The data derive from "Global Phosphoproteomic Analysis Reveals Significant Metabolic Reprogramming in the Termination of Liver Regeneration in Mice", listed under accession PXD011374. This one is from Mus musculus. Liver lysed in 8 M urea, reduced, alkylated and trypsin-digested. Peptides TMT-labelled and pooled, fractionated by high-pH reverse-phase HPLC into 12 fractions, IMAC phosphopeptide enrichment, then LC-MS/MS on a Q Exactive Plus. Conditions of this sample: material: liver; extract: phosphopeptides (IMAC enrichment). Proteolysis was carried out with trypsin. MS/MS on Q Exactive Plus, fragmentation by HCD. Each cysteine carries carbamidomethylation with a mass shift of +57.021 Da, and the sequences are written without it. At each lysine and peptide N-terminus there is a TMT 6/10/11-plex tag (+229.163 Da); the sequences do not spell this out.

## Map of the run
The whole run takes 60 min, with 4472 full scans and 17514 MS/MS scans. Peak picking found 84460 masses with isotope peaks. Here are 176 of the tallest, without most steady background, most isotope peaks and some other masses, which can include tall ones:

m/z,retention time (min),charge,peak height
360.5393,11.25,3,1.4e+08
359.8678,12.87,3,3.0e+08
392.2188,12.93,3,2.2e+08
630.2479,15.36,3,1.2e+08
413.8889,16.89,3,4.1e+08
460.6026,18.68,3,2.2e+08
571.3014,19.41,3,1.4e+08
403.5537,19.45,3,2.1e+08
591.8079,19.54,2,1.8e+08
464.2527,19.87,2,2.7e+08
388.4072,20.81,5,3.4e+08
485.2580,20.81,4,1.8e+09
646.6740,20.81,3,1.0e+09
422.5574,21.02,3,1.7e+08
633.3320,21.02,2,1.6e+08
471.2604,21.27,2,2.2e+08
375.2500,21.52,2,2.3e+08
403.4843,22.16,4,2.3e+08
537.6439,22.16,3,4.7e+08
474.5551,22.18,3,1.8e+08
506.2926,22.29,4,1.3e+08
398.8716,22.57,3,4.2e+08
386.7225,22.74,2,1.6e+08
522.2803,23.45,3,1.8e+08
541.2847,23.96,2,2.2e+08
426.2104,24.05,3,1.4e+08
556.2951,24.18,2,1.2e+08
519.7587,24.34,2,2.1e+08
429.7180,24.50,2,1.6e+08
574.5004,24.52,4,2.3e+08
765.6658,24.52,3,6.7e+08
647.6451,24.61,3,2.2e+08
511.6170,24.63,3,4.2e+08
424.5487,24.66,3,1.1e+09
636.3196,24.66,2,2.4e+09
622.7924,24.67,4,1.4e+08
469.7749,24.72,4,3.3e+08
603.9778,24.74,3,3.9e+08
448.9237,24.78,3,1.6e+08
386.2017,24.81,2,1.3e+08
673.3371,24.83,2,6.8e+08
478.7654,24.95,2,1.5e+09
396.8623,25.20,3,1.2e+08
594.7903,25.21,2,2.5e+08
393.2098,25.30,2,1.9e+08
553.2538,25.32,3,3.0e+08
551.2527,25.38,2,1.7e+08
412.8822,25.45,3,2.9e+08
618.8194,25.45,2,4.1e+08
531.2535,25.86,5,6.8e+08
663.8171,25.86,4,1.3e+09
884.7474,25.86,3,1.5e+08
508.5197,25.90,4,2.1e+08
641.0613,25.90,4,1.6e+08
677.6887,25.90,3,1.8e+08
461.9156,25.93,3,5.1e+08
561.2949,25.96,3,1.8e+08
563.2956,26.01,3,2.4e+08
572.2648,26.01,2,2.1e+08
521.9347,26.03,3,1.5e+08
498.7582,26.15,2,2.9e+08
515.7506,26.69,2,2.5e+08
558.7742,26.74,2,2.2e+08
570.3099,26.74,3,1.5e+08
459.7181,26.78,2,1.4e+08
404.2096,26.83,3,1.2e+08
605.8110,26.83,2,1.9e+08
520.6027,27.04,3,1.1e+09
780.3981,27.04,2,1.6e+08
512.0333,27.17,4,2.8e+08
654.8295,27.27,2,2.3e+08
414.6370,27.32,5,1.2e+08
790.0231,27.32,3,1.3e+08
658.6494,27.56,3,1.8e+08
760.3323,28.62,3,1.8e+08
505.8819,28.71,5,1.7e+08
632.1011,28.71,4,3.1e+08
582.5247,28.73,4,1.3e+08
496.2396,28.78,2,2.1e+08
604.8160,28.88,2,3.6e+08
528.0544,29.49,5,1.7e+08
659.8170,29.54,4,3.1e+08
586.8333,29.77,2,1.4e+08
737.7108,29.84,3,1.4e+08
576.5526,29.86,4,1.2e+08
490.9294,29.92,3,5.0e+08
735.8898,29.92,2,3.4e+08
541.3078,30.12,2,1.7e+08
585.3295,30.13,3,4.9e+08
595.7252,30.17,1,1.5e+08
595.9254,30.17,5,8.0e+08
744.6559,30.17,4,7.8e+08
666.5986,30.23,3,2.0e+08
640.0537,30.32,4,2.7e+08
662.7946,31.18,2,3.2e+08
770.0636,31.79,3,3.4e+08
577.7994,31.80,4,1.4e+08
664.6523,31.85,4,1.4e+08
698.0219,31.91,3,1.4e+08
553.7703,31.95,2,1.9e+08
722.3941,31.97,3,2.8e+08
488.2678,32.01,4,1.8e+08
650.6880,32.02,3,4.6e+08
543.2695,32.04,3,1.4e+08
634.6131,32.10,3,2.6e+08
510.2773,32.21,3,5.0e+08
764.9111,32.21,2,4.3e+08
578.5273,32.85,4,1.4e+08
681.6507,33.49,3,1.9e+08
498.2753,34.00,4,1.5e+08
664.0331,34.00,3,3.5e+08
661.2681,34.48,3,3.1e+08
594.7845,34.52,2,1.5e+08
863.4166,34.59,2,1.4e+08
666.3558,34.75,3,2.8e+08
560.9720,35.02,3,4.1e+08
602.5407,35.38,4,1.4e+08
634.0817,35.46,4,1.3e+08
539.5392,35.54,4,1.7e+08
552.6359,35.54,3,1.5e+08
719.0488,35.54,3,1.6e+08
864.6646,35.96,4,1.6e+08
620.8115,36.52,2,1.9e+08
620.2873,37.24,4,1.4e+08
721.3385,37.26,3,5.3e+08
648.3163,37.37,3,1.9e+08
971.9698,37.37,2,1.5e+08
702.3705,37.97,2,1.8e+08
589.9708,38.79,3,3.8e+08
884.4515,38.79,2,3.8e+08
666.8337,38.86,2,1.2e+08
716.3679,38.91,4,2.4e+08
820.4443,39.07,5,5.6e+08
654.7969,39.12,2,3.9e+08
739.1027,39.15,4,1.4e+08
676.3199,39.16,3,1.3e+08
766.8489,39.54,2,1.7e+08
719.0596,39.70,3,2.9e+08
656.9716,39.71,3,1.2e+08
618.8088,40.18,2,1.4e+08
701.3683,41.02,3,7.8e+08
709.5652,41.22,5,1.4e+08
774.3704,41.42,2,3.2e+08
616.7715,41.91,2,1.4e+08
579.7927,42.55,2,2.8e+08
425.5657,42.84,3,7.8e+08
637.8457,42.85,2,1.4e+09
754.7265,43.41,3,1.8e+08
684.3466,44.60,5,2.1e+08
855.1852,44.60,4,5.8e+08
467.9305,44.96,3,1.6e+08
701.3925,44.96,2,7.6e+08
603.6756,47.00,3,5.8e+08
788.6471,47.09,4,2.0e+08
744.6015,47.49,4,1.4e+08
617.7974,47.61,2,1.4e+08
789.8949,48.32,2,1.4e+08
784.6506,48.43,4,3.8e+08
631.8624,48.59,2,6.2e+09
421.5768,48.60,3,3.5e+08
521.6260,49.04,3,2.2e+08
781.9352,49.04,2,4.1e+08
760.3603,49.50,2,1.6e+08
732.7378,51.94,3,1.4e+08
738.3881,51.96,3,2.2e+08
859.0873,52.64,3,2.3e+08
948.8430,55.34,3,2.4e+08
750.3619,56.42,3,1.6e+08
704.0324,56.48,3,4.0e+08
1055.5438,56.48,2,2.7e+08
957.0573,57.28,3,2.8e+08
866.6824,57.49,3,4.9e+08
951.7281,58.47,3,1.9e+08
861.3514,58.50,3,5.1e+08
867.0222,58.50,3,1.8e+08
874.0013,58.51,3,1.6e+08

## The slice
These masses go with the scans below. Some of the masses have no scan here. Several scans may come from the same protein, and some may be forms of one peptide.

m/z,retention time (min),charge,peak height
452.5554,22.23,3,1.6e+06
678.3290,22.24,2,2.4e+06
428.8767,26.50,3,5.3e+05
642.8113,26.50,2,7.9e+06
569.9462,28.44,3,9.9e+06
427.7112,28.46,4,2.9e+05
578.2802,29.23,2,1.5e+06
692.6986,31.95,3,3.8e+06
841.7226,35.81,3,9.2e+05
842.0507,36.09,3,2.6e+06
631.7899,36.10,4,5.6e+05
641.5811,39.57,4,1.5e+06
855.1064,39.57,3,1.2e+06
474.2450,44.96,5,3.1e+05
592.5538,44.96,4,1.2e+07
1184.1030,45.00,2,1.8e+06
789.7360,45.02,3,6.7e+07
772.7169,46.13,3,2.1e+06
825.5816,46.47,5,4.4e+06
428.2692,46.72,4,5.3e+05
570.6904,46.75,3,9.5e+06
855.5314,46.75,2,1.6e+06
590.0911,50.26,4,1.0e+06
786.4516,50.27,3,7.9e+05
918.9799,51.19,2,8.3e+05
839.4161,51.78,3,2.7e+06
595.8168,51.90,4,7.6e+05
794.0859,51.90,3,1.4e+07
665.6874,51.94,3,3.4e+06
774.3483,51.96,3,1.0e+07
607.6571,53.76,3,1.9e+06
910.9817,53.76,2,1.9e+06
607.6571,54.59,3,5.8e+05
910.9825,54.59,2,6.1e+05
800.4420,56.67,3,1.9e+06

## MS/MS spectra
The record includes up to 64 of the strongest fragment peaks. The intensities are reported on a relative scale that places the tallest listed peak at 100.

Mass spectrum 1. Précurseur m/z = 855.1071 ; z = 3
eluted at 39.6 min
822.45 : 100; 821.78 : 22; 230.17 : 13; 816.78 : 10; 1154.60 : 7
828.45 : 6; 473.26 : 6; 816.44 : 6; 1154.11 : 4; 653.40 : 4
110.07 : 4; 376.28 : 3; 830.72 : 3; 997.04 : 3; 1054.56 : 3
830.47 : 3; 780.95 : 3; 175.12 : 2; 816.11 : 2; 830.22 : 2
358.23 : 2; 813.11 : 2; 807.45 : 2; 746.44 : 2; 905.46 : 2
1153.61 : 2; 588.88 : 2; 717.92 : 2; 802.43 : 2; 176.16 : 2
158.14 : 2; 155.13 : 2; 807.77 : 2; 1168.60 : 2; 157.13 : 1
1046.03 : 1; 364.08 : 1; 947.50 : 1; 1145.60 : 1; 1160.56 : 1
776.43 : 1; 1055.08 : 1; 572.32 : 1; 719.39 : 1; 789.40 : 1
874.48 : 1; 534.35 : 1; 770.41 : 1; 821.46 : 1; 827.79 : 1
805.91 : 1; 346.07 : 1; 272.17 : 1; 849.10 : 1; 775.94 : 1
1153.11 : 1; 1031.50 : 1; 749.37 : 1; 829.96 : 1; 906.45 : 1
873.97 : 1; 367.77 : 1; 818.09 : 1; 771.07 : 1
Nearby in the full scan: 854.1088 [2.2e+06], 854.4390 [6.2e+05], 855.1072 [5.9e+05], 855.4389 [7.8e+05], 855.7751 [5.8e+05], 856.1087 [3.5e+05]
Interpretation: QDVFGEGS[Phospho]EERKETGK
Chance of being right: 0.99
Marked peaks:
376.28	y1
534.35	y3
588.88	y6^2+
653.40	y7^2+
717.92	y8^2+
1046.03	y14^2+
358.23	b1
473.26	b2
572.32	b3
719.39	b4
905.46	b6
780.95	y10-H3PO4^2+
873.97	y12-H3PO4^2+
947.50	y13-H3PO4^2+
997.04	y14-H3PO4^2+
1054.56	y15-H3PO4^2+
1031.50	b8-H3PO4
822.45	p-H3PO4^3+
849.10	p-H2O^3+
230.17	intact tag
874.48	y12-H3PO4^2+ isotope

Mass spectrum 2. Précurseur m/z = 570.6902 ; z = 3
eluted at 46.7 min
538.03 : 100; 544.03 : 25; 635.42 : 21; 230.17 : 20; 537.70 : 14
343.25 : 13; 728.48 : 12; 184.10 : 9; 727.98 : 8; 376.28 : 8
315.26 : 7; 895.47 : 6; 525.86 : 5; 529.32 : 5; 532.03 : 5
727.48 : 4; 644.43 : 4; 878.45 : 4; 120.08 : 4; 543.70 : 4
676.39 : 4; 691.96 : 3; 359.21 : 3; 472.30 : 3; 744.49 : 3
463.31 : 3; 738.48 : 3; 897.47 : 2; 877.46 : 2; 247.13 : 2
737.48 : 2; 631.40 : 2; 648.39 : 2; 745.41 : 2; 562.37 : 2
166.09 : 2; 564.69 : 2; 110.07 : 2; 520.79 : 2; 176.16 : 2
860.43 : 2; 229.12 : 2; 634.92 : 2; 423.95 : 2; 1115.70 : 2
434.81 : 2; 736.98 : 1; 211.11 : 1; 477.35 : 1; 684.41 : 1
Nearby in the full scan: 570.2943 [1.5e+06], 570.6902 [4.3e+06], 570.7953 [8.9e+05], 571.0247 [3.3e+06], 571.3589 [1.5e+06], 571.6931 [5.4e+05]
Interpretation: LPAKLS[Phospho]VSK
Chance of being right: 0.99
Marked peaks:
376.28	y1
463.31	y2
562.37	y3
684.41	y8^2+
343.25	b1
434.81	b4^2+
631.40	y4-H3PO4
744.49	y5-H3PO4
635.42	y8-H3PO4^2+
525.86	b6-H3PO4^2+
315.26	a1
538.03	p-H3PO4^3+
564.69	p-H2O^3+
230.17	intact tag

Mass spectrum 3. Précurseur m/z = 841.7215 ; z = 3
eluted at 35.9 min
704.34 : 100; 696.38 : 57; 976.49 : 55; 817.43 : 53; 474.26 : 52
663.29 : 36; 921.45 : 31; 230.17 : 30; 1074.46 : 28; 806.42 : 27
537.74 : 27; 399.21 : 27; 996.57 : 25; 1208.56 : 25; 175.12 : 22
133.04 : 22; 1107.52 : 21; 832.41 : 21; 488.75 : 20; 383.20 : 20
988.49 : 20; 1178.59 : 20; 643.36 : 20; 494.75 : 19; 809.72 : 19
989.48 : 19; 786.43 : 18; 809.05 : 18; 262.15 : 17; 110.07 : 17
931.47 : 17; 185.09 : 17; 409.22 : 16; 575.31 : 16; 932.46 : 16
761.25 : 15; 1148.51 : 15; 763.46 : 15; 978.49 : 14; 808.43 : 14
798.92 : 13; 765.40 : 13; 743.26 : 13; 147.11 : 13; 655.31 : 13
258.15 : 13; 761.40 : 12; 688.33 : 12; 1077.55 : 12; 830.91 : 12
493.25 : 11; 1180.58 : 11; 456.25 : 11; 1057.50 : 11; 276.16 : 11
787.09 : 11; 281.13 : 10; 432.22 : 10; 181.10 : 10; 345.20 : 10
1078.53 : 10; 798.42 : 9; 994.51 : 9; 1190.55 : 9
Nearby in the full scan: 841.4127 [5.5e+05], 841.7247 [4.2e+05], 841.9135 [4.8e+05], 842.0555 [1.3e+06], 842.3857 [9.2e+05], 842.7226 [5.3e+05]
Interpretation: SASGGDLNGCVTTPNS[Phospho]PSLHSR
Chance of being right: 0.99
Marked peaks:
175.12	y1
262.15	y2
399.21	y3
696.38	y6
1074.46	y9
537.74	y9^2+
704.34	b6
817.43	b7
931.47	b8
988.49	b9
1148.51	b10
765.40	y7-H3PO4
383.20	y7-H3PO4^2+
976.49	y9-H3PO4
488.75	y9-H3PO4^2+
1077.55	y10-H3PO4
1178.59	y11-H3PO4
185.09	internal PS
110.07	imm(H)
133.04	imm(C(cam))
230.17	intact tag

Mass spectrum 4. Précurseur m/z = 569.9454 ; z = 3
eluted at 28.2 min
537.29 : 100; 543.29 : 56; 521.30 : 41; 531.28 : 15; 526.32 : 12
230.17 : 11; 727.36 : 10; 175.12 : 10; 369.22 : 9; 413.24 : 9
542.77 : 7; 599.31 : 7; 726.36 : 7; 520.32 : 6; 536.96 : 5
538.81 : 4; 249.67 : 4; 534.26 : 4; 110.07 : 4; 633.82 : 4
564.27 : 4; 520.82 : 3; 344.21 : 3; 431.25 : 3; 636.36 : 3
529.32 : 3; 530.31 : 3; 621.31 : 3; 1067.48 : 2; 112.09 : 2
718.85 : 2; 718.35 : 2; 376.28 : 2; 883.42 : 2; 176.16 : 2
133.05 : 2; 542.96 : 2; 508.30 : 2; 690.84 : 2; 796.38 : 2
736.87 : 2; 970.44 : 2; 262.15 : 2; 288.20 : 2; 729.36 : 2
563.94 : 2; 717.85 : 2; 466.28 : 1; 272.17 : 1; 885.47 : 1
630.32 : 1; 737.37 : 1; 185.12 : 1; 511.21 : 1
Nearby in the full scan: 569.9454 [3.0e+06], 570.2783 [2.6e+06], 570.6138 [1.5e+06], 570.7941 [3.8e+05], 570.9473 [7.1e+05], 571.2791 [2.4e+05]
Interpretation: NS[Phospho]LPSSCQRPPR
Chance of being right: 0.99
Marked peaks:
175.12	y1
272.17	y2
369.22	y3
185.12	y3^2+
542.77	y9^2+
599.31	y10^2+
344.21	b1
511.21	b2
508.30	y4-NH3
636.36	y5-NH3
796.38	y6-NH3
883.42	y7-NH3
534.26	y9-NH3^2+
633.82	y11-H3PO4^2+
413.24	b2-H3PO4
526.32	b3-H3PO4
621.31	b9-H3PO4^2+
537.29	p-H3PO4^3+
563.94	p-H2O^3+
564.27	p-NH3^3+
133.05	imm(C(cam))
230.17	intact tag

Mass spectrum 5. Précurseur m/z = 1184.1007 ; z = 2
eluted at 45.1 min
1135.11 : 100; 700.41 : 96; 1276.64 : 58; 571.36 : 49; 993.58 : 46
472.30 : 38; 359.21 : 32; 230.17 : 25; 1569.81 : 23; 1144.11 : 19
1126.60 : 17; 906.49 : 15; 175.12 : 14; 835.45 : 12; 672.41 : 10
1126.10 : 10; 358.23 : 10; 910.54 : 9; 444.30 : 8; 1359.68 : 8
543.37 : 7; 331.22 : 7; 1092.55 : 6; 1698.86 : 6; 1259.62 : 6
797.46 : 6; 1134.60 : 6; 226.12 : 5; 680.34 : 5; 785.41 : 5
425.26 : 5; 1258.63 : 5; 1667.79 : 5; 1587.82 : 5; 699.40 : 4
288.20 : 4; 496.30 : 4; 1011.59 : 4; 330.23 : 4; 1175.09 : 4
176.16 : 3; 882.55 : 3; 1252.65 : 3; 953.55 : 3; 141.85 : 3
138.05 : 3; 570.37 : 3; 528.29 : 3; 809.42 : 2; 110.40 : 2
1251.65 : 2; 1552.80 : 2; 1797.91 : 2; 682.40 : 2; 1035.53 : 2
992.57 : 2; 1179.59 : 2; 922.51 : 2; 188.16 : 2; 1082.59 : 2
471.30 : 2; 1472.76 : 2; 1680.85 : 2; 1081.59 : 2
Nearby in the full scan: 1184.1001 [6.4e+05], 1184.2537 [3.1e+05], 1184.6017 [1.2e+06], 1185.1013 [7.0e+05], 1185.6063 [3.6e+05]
Interpretation: ELVEPLT[Phospho]PSGEAPNQAHLR
Chance of being right: 0.99
Marked peaks:
175.12	y1
288.20	y2
425.26	y3
496.30	y4
835.45	y7
906.49	y8
1035.53	y9
1092.55	y10
1179.59	y11
1276.64	y12
1667.79	y15
359.21	b1
472.30	b2
571.36	b3
700.41	b4
797.46	b5
910.54	b6
1258.63	y12-H2O
1259.62	y12-NH3
1359.68	y13-H3PO4
680.34	y13-H3PO4^2+
1472.76	y14-H3PO4
1569.81	y15-H3PO4
785.41	y15-H3PO4^2+
1698.86	y16-H3PO4
682.40	b4-H2O
993.58	b7-H3PO4
331.22	a1
444.30	a2
543.37	a3
672.41	a4
882.55	a6
1135.11	p-H3PO4^2+
1175.09	p-H2O^2+
230.17	intact tag

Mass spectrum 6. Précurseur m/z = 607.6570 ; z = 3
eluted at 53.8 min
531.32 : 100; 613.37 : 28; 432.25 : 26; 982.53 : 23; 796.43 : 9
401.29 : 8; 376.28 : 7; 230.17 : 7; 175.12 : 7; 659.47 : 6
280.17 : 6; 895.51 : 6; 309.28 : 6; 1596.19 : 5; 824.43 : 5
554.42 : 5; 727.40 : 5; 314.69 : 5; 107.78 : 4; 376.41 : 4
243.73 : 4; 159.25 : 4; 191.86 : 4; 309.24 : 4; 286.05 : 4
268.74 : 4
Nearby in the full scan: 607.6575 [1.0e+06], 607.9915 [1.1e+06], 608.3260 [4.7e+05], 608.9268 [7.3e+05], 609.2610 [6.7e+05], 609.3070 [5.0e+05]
Interpretation: MAVPISVS[Phospho]NPDLLR
Chance of being right: 0.95
Close rivals: MAVPIS[Phospho]VSNPDLLR (confidence 0.05)
The site of the modification is ambiguous.
Marked peaks for the first candidate:
175.12	y1
401.29	y3
613.37	y5
727.40	y6
432.25	b2
531.32	b3
796.43	y7-H3PO4
895.51	y8-H3PO4
982.53	y9-H3PO4
230.17	intact tag

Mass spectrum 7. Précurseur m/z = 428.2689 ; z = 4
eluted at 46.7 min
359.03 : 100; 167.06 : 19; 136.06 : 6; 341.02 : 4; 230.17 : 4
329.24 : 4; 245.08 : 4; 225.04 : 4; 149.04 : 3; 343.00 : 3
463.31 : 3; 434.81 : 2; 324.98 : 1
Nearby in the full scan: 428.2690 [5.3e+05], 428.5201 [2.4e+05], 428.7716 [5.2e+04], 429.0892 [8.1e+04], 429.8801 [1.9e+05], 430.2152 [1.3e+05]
Interpretation: LPAKLS[Phospho]VSK
Chance of being right: 0.75
Close rivals: LPAKLSVS[Phospho]K (confidence 0.15)
The site of the modification is ambiguous.
Marked peaks for the first candidate:
463.31	y2
434.81	b4^2+
230.17	intact tag

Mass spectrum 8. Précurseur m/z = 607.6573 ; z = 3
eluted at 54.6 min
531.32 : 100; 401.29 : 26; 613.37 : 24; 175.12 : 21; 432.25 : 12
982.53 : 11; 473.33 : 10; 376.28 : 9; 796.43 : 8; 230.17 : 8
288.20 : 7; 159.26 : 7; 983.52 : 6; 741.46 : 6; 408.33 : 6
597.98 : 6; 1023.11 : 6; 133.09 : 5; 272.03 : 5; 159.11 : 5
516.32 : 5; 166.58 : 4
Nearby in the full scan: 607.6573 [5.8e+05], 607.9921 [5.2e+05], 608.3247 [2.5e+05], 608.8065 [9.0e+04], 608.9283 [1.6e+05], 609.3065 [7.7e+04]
Same precursor as scan 6. Shared peaks include scan 6's b2, b3, y1, y3 and y5.
Interpretation: MAVPISVS[Phospho]NPDLLR
Chance of being right: 0.85
Close rivals: MAVPIS[Phospho]VSNPDLLR (confidence 0.10)
The site of the modification is ambiguous.
Marked peaks for the first candidate:
175.12	y1
288.20	y2
401.29	y3
516.32	y4
613.37	y5
432.25	b2
531.32	b3
741.46	b5
796.43	y7-H3PO4
982.53	y9-H3PO4
230.17	intact tag

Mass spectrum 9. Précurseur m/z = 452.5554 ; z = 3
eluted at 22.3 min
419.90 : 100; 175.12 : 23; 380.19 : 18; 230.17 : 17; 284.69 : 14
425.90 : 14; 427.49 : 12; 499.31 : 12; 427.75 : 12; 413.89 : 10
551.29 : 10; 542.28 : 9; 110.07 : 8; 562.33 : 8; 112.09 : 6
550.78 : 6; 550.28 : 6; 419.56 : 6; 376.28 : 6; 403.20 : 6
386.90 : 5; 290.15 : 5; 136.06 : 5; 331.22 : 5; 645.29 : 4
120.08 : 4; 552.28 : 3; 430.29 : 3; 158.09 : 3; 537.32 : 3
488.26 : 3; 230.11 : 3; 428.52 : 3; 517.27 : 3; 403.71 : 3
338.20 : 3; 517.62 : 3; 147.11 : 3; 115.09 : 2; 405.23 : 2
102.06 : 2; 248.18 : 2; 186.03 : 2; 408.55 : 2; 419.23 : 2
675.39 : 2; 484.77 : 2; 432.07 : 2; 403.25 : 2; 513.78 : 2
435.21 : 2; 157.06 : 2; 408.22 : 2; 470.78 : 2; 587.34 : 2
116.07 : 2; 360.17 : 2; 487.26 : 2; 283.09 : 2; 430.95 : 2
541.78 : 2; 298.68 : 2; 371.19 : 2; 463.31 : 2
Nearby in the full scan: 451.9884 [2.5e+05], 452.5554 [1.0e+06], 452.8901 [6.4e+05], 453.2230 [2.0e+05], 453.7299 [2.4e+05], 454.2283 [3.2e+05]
Interpretation: TVS[Phospho]PSREDR
Chance of being right: 0.95
Marked peaks:
175.12	y1
290.15	y2
380.19	y6^2+
331.22	b1
430.29	b2
158.09	y1-NH3
371.19	y6-H2O^2+
499.31	b3-H3PO4
484.77	b7-H3PO4^2+
542.28	b8-H3PO4^2+
419.90	p-H3PO4^3+
102.06	imm(E)
112.09	imm(R-NH3)
230.17	intact tag

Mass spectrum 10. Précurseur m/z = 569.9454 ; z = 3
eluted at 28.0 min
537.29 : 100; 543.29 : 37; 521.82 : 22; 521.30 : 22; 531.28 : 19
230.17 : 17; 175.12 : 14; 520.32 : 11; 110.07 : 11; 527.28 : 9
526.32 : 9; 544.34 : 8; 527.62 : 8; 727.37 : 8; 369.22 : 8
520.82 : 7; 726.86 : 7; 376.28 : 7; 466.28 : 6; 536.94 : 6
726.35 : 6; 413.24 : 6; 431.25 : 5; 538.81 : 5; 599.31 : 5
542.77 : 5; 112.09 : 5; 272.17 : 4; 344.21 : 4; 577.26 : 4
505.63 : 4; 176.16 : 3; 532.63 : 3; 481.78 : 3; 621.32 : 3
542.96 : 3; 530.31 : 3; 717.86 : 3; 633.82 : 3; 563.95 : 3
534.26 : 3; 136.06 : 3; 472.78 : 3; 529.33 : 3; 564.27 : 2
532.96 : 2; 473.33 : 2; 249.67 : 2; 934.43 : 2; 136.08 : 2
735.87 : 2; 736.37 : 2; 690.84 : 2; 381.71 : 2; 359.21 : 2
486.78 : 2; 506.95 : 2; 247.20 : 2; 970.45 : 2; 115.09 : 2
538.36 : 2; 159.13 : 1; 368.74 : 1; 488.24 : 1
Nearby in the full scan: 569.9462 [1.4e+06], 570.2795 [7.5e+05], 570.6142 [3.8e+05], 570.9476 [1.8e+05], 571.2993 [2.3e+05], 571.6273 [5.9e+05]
Same precursor as scan 4 and at about the same time. Shared peaks include that scan's b1, y1, y2, y3, y9^2+ and y10^2+.
Interpretation: NS[Phospho]LPSSCQRPPR
Chance of being right: 0.85
Close rivals: NSLPS[Phospho]SCQRPPR (confidence 0.05); NSLPSS[Phospho]CQRPPR (confidence 0.05)
The site of the modification is ambiguous.
Marked peaks for the first candidate:
175.12	y1
272.17	y2
369.22	y3
542.77	y9^2+
599.31	y10^2+
344.21	b1
970.45	y8-NH3
534.26	y9-NH3^2+
633.82	y11-H3PO4^2+
413.24	b2-H3PO4
526.32	b3-H3PO4
621.32	b9-H3PO4^2+
537.29	p-H3PO4^3+
563.95	p-H2O^3+
564.27	p-NH3^3+
112.09	imm(R-NH3)
230.17	intact tag

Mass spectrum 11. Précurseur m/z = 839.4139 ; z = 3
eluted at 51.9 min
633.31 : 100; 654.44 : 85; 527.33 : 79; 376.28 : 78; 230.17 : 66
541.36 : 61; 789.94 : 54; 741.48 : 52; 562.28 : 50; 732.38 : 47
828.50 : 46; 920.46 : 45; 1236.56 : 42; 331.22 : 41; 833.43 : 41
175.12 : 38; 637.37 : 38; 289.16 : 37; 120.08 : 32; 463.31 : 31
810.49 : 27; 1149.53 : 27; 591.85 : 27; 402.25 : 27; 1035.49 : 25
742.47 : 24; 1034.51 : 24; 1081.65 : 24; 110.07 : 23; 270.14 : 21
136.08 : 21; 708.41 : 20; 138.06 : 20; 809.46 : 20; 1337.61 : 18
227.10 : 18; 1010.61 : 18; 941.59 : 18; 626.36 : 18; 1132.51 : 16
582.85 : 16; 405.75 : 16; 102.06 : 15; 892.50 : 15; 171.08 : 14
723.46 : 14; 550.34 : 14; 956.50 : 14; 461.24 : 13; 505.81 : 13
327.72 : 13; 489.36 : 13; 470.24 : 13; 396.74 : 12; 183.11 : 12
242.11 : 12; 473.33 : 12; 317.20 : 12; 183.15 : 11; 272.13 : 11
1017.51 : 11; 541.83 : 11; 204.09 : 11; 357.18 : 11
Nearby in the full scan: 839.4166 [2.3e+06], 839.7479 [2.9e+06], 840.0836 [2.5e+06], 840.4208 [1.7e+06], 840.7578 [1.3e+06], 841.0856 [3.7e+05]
Interpretation: TPLLSSLSAT[Phospho]SNN[Deamidated]STVACINR
Chance of being right: 0.55
Close rivals: TPLLSSLSAT[Phospho]SN[Deamidated]NSTVACINR (confidence 0.35); something unlisted (confidence 0.10)
Marked peaks for the first candidate:
175.12	y1
289.16	y2
402.25	y3
562.28	y4
633.31	y5
732.38	y6
833.43	y7
920.46	y8
1035.49	y9
1149.53	y10
1236.56	y11
331.22	b1
541.36	b3
654.44	b4
741.48	b5
828.50	b6
941.59	b7
272.13	y2-NH3
1132.51	y10-NH3
723.46	b5-H2O
810.49	b6-H2O
1010.61	b8-H2O
1081.65	b9-H2O
230.17	intact tag

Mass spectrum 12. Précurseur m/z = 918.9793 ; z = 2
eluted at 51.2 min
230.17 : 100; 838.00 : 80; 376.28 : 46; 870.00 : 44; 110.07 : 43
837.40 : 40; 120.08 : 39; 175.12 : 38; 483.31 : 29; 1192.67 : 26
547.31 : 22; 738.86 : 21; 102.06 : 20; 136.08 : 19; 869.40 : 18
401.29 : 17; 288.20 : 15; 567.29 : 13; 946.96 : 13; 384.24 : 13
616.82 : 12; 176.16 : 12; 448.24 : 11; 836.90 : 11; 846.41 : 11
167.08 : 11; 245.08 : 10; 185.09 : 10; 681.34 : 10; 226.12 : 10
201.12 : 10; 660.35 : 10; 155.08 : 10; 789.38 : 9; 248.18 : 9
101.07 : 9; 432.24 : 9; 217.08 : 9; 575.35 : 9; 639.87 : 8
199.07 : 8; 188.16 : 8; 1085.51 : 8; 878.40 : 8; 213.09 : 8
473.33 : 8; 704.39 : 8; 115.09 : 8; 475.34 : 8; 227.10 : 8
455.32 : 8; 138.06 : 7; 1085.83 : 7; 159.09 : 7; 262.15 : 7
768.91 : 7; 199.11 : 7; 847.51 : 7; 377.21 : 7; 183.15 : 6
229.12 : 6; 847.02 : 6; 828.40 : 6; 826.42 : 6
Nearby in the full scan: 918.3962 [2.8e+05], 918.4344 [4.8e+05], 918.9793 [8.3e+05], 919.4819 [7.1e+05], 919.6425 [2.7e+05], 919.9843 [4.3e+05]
Compared with scan 8, the neutral mass is about 15.99 Da heavier. The peaks in common include that scan's y1, y2 and y3. Shifted by that mass: that scan's b2 to 448.24, b3 to 547.31.
Interpretation: M[Oxidation]AVPIS[Phospho]VSNPDLLR
Chance of being right: 0.60
Close rivals: M[Oxidation]AVPISVS[Phospho]NPDLLR (confidence 0.30)
The site of the modification is ambiguous.
Marked peaks for the first candidate:
175.12	y1
288.20	y2
401.29	y3
377.21	b1
448.24	b2
547.31	b3
1192.67	y11-H3PO4
384.24	b2-CH4SO
483.31	b3-CH4SO
230.17	intact tag

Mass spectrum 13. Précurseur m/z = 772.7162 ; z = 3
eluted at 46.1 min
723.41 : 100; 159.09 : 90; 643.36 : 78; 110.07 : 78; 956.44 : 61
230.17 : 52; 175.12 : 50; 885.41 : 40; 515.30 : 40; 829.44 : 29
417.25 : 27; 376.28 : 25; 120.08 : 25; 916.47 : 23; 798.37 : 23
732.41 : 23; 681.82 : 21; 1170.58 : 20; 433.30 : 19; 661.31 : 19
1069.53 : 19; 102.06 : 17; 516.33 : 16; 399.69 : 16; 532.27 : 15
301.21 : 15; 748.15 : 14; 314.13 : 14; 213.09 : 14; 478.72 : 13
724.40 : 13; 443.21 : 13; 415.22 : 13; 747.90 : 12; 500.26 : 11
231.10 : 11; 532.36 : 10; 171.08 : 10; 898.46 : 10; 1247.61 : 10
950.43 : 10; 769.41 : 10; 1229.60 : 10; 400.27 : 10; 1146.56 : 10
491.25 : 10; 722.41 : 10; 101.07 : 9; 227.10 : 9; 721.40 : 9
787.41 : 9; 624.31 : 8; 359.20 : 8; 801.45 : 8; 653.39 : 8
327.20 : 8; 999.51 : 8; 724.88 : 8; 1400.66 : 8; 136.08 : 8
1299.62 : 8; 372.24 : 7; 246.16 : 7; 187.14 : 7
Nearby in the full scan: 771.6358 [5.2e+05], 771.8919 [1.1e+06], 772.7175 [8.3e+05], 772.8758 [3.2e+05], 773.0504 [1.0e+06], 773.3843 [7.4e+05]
Interpretation: AVDQWSTETIASHEDIER
Chance of being right: 0.99
Marked peaks:
175.12	y1
417.25	y3
532.27	y4
661.31	y5
798.37	y6
399.69	y6^2+
885.41	y7
443.21	y7^2+
956.44	y8
478.72	y8^2+
1069.53	y9
1170.58	y10
1299.62	y11
1400.66	y12
301.21	b1
400.27	b2
515.30	b3
643.36	b4
829.44	b5
916.47	b6
1146.56	b8
1247.61	b9
898.46	b6-H2O
999.51	b7-H2O
1229.60	b9-H2O
801.45	a5
213.09	internal TE-H2O
231.10	internal TE
101.07	imm(Q)
102.06	imm(E)
110.07	imm(H)
159.09	imm(W)
230.17	intact tag

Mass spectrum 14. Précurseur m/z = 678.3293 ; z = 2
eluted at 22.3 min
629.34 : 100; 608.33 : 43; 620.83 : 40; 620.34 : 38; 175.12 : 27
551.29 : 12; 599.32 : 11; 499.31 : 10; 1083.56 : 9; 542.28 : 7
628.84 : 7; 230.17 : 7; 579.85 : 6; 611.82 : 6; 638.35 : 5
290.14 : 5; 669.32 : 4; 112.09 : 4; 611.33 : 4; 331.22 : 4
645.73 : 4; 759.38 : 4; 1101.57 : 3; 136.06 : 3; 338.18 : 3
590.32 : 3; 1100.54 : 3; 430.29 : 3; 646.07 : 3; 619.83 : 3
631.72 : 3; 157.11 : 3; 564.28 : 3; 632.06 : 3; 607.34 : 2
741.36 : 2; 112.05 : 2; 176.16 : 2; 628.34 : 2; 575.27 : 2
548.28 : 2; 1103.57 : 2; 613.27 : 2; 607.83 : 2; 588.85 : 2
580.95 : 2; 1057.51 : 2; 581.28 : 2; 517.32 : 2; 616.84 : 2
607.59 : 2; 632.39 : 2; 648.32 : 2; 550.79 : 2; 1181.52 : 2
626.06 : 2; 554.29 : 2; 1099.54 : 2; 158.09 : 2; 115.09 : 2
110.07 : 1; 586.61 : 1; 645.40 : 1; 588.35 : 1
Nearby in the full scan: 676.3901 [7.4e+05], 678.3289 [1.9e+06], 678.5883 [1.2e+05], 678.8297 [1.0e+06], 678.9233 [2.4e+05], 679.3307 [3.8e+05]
Interpretation: TVS[Phospho]PSREDR
Chance of being right: 0.50
Close rivals: TVSPS[Phospho]REDR (confidence 0.50)
The site of the modification is ambiguous.
Marked peaks for the first candidate:
175.12	y1
290.14	y2
759.38	y6
331.22	b1
430.29	b2
157.11	y1-H2O
158.09	y1-NH3
741.36	y6-H2O
499.31	b3-H3PO4
1083.56	b8-H3PO4
542.28	b8-H3PO4^2+
629.34	p-H3PO4^2+
669.32	p-H2O^2+
112.09	imm(R-NH3)
230.17	intact tag

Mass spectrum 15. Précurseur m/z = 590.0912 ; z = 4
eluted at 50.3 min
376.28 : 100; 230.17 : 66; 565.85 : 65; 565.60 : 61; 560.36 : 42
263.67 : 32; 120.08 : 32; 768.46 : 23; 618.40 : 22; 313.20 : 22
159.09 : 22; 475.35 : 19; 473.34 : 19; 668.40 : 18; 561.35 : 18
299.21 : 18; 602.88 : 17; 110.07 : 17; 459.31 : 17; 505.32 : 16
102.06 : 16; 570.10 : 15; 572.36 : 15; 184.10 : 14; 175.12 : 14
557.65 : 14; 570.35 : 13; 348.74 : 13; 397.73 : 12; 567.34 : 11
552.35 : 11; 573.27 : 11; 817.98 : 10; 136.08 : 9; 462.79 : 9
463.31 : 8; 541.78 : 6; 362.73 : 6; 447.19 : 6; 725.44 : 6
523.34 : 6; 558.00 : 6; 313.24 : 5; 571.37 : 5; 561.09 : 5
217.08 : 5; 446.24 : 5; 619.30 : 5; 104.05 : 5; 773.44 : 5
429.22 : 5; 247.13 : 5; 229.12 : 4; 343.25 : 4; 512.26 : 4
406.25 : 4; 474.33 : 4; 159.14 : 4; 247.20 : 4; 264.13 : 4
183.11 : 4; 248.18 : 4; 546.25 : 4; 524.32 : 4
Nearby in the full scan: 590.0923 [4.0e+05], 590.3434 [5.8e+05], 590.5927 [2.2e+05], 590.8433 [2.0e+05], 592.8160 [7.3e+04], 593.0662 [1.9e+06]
Interpretation: RAS[Phospho]VVSLMTWKPSK
Chance of being right: 0.99
Marked peaks:
376.28	y1
463.31	y2
560.36	y3
459.31	y4^2+
552.35	y5^2+
602.88	y6^2+
668.40	y7^2+
768.46	y9^2+
817.98	y10^2+
263.67	b3-H3PO4^2+
313.20	b4-H3PO4^2+
362.73	b5-H3PO4^2+
406.25	b6-H3PO4^2+
446.24	b6-H2O^2+
462.79	b7-H3PO4^2+
565.60	p-H3PO4^4+
104.05	imm(M)
159.09	imm(W)
230.17	intact tag
565.85	p-H3PO4^4+ isotope

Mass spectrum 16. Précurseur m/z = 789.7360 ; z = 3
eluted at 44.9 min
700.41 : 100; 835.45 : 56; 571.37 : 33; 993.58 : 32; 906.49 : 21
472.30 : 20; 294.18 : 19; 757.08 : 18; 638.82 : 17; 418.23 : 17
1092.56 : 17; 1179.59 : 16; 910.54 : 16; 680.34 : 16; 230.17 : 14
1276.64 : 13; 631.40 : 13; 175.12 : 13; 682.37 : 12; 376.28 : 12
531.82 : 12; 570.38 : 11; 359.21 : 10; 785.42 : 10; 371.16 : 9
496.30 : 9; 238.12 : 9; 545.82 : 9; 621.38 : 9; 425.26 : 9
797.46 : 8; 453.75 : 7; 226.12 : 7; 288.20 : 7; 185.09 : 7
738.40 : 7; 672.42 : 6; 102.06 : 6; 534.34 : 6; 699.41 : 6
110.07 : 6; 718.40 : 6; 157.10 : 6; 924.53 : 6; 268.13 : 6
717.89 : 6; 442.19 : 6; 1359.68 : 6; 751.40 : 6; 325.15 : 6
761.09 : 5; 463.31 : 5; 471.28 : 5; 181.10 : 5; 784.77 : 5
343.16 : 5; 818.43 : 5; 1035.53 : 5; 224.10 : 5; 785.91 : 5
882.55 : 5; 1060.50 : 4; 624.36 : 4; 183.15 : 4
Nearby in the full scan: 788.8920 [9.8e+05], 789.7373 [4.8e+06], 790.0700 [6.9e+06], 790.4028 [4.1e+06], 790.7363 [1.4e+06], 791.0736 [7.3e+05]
Same neutral mass as scan 5, at another charge and at about the same time. Shared peaks include that scan's y3, y4, y7, y8, y9, y10, y11 and y12.
Interpretation: ELVEPLT[Phospho]PSGEAPNQAHLR
Chance of being right: 0.99
Marked peaks:
175.12	y1
288.20	y2
425.26	y3
496.30	y4
624.36	y5
738.40	y6
835.45	y7
418.23	y7^2+
906.49	y8
453.75	y8^2+
1035.53	y9
1092.56	y10
1179.59	y11
1276.64	y12
638.82	y12^2+
359.21	b1
472.30	b2
571.37	b3
700.41	b4
797.46	b5
910.54	b6
818.43	y7-NH3
1359.68	y13-H3PO4
680.34	y13-H3PO4^2+
993.58	b7-H3PO4
882.55	a6
757.08	p-H3PO4^3+
157.10	internal PS-CO
185.09	internal PS
371.16	internal PSGE
442.19	internal PSGEA
102.06	imm(E)
110.07	imm(H)
230.17	intact tag

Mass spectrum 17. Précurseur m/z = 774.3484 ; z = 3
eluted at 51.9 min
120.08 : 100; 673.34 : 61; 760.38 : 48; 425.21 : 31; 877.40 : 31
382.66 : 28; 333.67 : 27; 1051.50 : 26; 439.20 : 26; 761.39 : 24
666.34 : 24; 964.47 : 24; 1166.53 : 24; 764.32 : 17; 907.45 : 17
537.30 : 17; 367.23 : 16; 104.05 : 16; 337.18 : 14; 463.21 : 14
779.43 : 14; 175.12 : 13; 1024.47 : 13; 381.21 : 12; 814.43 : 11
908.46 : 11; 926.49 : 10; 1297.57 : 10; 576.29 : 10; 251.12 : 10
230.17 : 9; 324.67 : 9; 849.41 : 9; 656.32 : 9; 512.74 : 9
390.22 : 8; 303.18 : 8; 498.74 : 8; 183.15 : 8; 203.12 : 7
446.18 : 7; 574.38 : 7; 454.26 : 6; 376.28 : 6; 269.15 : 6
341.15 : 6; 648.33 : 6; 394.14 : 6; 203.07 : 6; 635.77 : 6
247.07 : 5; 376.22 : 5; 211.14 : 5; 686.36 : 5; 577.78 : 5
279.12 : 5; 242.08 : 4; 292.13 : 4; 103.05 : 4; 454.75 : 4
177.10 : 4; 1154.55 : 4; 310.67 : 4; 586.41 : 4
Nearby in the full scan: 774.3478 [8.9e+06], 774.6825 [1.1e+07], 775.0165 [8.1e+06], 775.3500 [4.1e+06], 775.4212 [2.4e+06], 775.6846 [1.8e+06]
Interpretation: HST[Phospho]ELFMDSGFSPLCQR
Chance of being right: 0.75
Close rivals: HS[Phospho]TELFMDSGFSPLCQR (confidence 0.20)
The site of the modification is ambiguous.
Marked peaks for the first candidate:
175.12	y1
303.18	y2
463.21	y3
576.29	y4
673.34	y5
337.18	y5^2+
760.38	y6
907.45	y7
964.47	y8
1051.50	y9
1166.53	y10
1297.57	y11
367.23	b1
454.26	b2
764.32	b4
382.66	b4^2+
877.40	b5
439.20	b5^2+
1024.47	b6
512.74	b6^2+
635.77	b8^2+
446.18	y3-NH3
656.32	y5-NH3
537.30	b3-H3PO4
269.15	b3-H3PO4^2+
666.34	b4-H3PO4
333.67	b4-H3PO4^2+
779.43	b5-H3PO4
390.22	b5-H3PO4^2+
926.49	b6-H3PO4
849.41	a5
183.15	internal PL-CO
203.07	internal DS
211.14	internal PL
247.07	internal MD
251.12	internal FM-CO
279.12	internal FM
292.13	internal SGF
394.14	internal FMD
104.05	imm(M)
120.08	imm(F)
230.17	intact tag

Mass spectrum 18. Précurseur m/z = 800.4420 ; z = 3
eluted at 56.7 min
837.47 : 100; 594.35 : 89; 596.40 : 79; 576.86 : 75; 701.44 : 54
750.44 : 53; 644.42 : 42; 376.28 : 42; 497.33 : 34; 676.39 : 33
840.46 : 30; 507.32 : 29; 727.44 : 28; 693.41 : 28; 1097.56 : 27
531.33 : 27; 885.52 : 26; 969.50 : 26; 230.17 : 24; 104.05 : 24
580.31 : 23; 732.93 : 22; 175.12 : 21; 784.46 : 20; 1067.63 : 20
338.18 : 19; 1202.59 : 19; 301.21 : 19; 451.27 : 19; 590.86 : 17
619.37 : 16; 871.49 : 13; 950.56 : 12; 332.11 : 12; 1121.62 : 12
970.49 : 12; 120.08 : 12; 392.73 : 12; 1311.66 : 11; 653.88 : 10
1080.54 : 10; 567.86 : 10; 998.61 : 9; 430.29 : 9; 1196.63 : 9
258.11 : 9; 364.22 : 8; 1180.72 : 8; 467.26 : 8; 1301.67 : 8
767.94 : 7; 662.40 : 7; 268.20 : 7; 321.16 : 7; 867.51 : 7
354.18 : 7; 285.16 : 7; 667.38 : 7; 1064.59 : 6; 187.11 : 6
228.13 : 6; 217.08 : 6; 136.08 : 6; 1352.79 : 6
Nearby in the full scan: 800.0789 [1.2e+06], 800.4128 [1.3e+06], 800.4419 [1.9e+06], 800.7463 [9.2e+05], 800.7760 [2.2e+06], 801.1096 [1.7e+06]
Interpretation: SLTLGPSLS[Phospho]LGNISGVSMK
Chance of being right: 0.99
Marked peaks:
376.28	y1
507.32	y2
594.35	y3
750.44	y5
837.47	y6
950.56	y7
1064.59	y8
1121.62	y9
430.29	b2
531.33	b3
644.42	b4
701.44	b5
885.52	b7
998.61	b8
676.39	y4-NH3
867.51	b7-H2O
1067.63	b9-H3PO4
1180.72	b10-H3PO4
187.11	internal VS
228.13	internal NI
285.16	internal LGN
104.05	imm(M)
230.17	intact tag
Probably co-isolated: APVVMGSSEDVQEFLEIYR (3+, m/z 800.08): y1 175.12, y2 338.18, y3 451.27, b3 497.33, y4 580.31, b4 596.40, b5 727.44, b6 784.46, y6 840.46, b7 871.49, y7 969.50, y8 1097.56, y9 1196.63, b10 1202.59, b11 1301.67, y10 1311.66

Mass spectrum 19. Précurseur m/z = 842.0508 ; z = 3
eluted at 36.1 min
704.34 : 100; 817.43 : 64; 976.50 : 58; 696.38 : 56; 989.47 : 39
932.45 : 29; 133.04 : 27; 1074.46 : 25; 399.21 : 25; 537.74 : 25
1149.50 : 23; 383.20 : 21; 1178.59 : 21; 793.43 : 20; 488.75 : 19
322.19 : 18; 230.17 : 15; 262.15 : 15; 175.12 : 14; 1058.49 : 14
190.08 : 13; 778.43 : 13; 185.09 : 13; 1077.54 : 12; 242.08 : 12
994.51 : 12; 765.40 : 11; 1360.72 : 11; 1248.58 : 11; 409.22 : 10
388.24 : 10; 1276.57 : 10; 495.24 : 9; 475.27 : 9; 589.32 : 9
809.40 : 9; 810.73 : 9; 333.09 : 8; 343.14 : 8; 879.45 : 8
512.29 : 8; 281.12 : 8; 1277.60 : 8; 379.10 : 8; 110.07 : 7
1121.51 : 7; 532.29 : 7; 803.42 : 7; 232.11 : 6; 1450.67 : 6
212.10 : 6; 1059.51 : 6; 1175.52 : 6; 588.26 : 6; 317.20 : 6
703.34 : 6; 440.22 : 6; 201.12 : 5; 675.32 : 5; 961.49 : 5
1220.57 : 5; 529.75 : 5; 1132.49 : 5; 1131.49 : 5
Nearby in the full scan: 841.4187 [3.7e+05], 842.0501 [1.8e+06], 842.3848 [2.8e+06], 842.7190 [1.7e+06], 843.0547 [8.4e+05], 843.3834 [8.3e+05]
Compared with scan 3, this peptide measures about 0.99 Da heavier. Shared peaks include scan 3's b6, b7, y1, y2, y3, y6, y9 and y9^2+. Shifted by that mass: that scan's b8 to 932.45, b9 to 989.47, b10 to 1149.50.
Interpretation: SASGGDLN[Deamidated]GCVTTPNS[Phospho]PSLHSR
Chance of being right: 0.90
Marked peaks:
175.12	y1
262.15	y2
399.21	y3
512.29	y4
696.38	y6
1074.46	y9
537.74	y9^2+
1175.52	y10
588.26	y10^2+
1276.57	y11
317.20	b1
388.24	b2
475.27	b3
532.29	b4
589.32	b5
704.34	b6
817.43	b7
932.45	b8
989.47	b9
1149.50	b10
1248.58	b11
1450.67	b13
765.40	y7-H3PO4
383.20	y7-H3PO4^2+
879.45	y8-H3PO4
440.22	y8-H3PO4^2+
976.50	y9-H3PO4
488.75	y9-H3PO4^2+
1077.54	y10-H3PO4
1178.59	y11-H3PO4
1131.49	b10-H2O
1121.51	a10
1220.57	a11
185.09	internal PS
201.12	internal VT
212.10	internal PN
333.09	internal N[Deamidated]GC
379.10	internal PNS[Phospho]
110.07	imm(H)
133.04	imm(C(cam))
230.17	intact tag
1132.49	b10-H2O isotope

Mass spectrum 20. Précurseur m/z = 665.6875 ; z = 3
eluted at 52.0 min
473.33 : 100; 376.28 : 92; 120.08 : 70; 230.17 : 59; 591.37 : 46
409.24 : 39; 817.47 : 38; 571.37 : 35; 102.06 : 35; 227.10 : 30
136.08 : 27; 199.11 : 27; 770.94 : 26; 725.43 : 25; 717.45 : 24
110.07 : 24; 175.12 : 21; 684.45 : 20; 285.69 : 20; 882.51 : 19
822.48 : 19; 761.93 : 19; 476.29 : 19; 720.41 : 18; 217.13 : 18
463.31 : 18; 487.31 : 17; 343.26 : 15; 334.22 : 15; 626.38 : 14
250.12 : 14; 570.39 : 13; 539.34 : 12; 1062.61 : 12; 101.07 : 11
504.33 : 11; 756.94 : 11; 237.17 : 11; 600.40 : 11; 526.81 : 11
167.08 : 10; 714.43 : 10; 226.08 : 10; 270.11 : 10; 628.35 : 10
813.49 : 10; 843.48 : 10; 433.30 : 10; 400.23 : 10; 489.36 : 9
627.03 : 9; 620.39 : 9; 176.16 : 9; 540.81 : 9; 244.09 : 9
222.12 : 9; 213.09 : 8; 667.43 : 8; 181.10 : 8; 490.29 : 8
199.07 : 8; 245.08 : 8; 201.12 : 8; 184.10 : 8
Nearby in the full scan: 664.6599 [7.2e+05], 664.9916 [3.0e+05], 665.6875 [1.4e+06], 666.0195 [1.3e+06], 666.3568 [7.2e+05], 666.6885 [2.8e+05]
Interpretation: LIDLES[Phospho]PTPESQK
Chance of being right: 0.98
Marked peaks:
376.28	y1
504.33	y2
591.37	y3
720.41	y4
817.47	y5
409.24	y5^2+
343.26	b1
571.37	b3
684.45	b4
813.49	b5
487.31	y2-NH3
400.23	y5-H2O^2+
882.51	b6-H3PO4
101.07	imm(Q)
102.06	imm(E)
230.17	intact tag

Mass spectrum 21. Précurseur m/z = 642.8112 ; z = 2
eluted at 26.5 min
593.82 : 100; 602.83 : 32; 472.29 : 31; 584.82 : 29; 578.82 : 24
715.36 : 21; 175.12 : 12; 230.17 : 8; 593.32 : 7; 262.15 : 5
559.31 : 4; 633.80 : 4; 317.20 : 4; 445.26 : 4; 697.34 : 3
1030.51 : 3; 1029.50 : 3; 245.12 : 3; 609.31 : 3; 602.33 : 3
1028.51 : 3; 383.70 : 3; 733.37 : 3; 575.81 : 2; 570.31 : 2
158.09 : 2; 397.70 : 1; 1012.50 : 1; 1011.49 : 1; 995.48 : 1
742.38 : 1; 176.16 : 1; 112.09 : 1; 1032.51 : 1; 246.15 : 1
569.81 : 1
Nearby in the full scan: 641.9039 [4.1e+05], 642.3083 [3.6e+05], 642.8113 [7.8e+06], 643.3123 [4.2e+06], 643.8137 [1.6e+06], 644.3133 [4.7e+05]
Interpretation: SQGGSS[Phospho]PLSR
Chance of being right: 0.90
Close rivals: SQGGS[Phospho]SPLSR (confidence 0.05)
The site of the modification is ambiguous.
Marked peaks for the first candidate:
175.12	y1
262.15	y2
472.29	y4
317.20	b1
445.26	b2
559.31	b4
158.09	y1-NH3
245.12	y2-NH3
742.38	y8-H3PO4
715.36	b6-H3PO4
593.82	p-H3PO4^2+
633.80	p-H2O^2+
112.09	imm(R-NH3)
230.17	intact tag

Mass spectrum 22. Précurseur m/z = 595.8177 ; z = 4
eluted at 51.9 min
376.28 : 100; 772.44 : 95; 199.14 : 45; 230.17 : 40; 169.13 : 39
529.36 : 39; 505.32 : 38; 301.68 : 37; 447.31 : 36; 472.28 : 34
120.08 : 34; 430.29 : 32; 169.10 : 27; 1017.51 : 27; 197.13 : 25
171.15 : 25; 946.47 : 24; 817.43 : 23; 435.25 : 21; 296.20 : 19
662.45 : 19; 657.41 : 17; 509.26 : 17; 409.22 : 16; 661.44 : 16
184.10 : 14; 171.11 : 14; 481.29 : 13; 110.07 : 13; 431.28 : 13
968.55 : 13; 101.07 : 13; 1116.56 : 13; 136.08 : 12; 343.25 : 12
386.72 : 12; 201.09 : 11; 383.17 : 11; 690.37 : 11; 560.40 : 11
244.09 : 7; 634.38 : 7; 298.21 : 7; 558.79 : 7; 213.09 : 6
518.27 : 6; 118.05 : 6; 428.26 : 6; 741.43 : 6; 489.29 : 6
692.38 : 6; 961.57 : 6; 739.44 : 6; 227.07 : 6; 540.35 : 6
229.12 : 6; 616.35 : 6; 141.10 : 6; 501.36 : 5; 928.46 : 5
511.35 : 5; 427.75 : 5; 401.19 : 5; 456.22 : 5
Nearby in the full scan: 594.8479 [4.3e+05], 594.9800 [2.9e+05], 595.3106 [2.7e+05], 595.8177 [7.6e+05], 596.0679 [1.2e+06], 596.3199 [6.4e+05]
Interpretation: LSVQDPVVVVAEDS[Phospho]QEK
Chance of being right: 0.99
Marked peaks:
376.28	y1
505.32	y2
343.25	b1
430.29	b2
529.36	b3
657.41	b4
772.44	b5
616.35	y3-NH3
817.43	y5-H3PO4
409.22	y5-H3PO4^2+
946.47	y6-H3PO4
1017.51	y7-H3PO4
509.26	y7-H3PO4^2+
558.79	y8-H3PO4^2+
511.35	b3-H2O
501.36	a3
169.13	internal PV-CO
171.11	internal VA
171.15	internal VV-CO
197.13	internal PV
199.14	internal VV
201.09	internal AE
213.09	internal DP
244.09	internal QD
296.20	internal PVV
298.21	internal VVV
101.07	imm(Q)
230.17	intact tag

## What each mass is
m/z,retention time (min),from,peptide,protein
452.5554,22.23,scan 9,TVS[Phospho]PSREDR,Acacb
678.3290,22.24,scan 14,TVS[Phospho]PSREDR (site uncertain),Acacb
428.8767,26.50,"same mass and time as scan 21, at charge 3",SQGGSS[Phospho]PLSR (site uncertain),Sipa1l1
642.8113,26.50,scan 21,SQGGSS[Phospho]PLSR (site uncertain),Sipa1l1
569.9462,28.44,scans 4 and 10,NS[Phospho]LPSSCQRPPR,Acacb
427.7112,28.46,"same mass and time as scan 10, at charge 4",NS[Phospho]LPSSCQRPPR (site uncertain),Acacb
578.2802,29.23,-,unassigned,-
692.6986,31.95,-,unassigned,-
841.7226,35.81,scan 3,SASGGDLNGCVTTPNS[Phospho]PSLHSR,Cobl
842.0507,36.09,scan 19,SASGGDLN[Deamidated]GCVTTPNS[Phospho]PSLHSR,Cobl
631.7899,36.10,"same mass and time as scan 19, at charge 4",SASGGDLN[Deamidated]GCVTTPNS[Phospho]PSLHSR,Cobl
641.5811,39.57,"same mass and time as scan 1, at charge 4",QDVFGEGS[Phospho]EERKETGK,Slc38a10
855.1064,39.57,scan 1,QDVFGEGS[Phospho]EERKETGK,Slc38a10
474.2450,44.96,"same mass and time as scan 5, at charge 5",ELVEPLT[Phospho]PSGEAPNQAHLR,Egfr
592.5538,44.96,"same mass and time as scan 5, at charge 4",ELVEPLT[Phospho]PSGEAPNQAHLR,Egfr
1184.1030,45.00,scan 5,ELVEPLT[Phospho]PSGEAPNQAHLR,Egfr
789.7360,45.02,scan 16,ELVEPLT[Phospho]PSGEAPNQAHLR,Egfr
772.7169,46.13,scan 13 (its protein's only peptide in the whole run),AVDQWSTETIASHEDIER,Lgals3bp (rests on one peptide)
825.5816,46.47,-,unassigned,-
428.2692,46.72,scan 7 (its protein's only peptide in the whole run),LPAKLS[Phospho]VSK (site uncertain),Cavin1 (rests on one peptide)
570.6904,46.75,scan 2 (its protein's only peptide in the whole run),LPAKLS[Phospho]VSK,Cavin1 (rests on one peptide)
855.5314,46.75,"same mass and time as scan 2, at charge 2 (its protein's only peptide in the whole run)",LPAKLS[Phospho]VSK,Cavin1 (rests on one peptide)
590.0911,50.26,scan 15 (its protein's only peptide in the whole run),RAS[Phospho]VVSLMTWKPSK,Evi2b (rests on one peptide)
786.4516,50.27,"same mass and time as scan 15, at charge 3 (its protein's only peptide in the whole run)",RAS[Phospho]VVSLMTWKPSK,Evi2b (rests on one peptide)
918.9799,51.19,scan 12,M[Oxidation]AVPIS[Phospho]VSNPDLLR (site uncertain),Acacb
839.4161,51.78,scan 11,TPLLSSLSAT[Phospho]SNN[Deamidated]STVACINR (uncertain),Egfr
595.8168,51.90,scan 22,LSVQDPVVVVAEDS[Phospho]QEK,Slc38a10
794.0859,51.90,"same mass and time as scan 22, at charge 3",LSVQDPVVVVAEDS[Phospho]QEK,Slc38a10
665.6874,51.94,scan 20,LIDLES[Phospho]PTPESQK,Sipa1l1
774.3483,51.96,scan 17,HST[Phospho]ELFMDSGFSPLCQR (site uncertain),Acacb
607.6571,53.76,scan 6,MAVPISVS[Phospho]NPDLLR (site uncertain),Acacb
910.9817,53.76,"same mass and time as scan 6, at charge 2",MAVPISVS[Phospho]NPDLLR (site uncertain),Acacb
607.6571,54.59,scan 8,MAVPISVS[Phospho]NPDLLR (site uncertain),Acacb
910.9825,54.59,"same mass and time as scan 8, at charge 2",MAVPISVS[Phospho]NPDLLR (site uncertain),Acacb
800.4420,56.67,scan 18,SLTLGPSLS[Phospho]LGNISGVSMK,Cobl

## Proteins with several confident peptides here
- Scans 1 and 22: 2 peptides of Solute carrier family 38 member 10 (Slc38a10, Q5I012). These scans cover residues 428-444 and 880-895 of its 1090 residues.
- Scans 3, 18 and 19: 2 peptides of Protein cordon-bleu (Cobl, Q5NBX1). These scans cover residues 279-319 of its 1337 residues.
- Scans 4, 6, 8, 9, 10, 12, 14 and 17: 4 peptides of Acetyl-CoA carboxylase 2 (Acacb, E9Q4Z2). These scans cover residues 80-91, 134-142 and 1325-1355 of its 2448 residues.
- Scans 5, 11 and 16: 2 peptides of Epidermal growth factor receptor (Egfr, Q01279). These scans cover residues 689-707 and 1034-1054 of its 1210 residues.
- Scans 20 and 21: 2 peptides of Signal-induced proliferation-associated 1-like protein 1 (Sipa1l1, Q8C0T5). These scans cover residues 1379-1388 and 1523-1535 of its 1782 residues.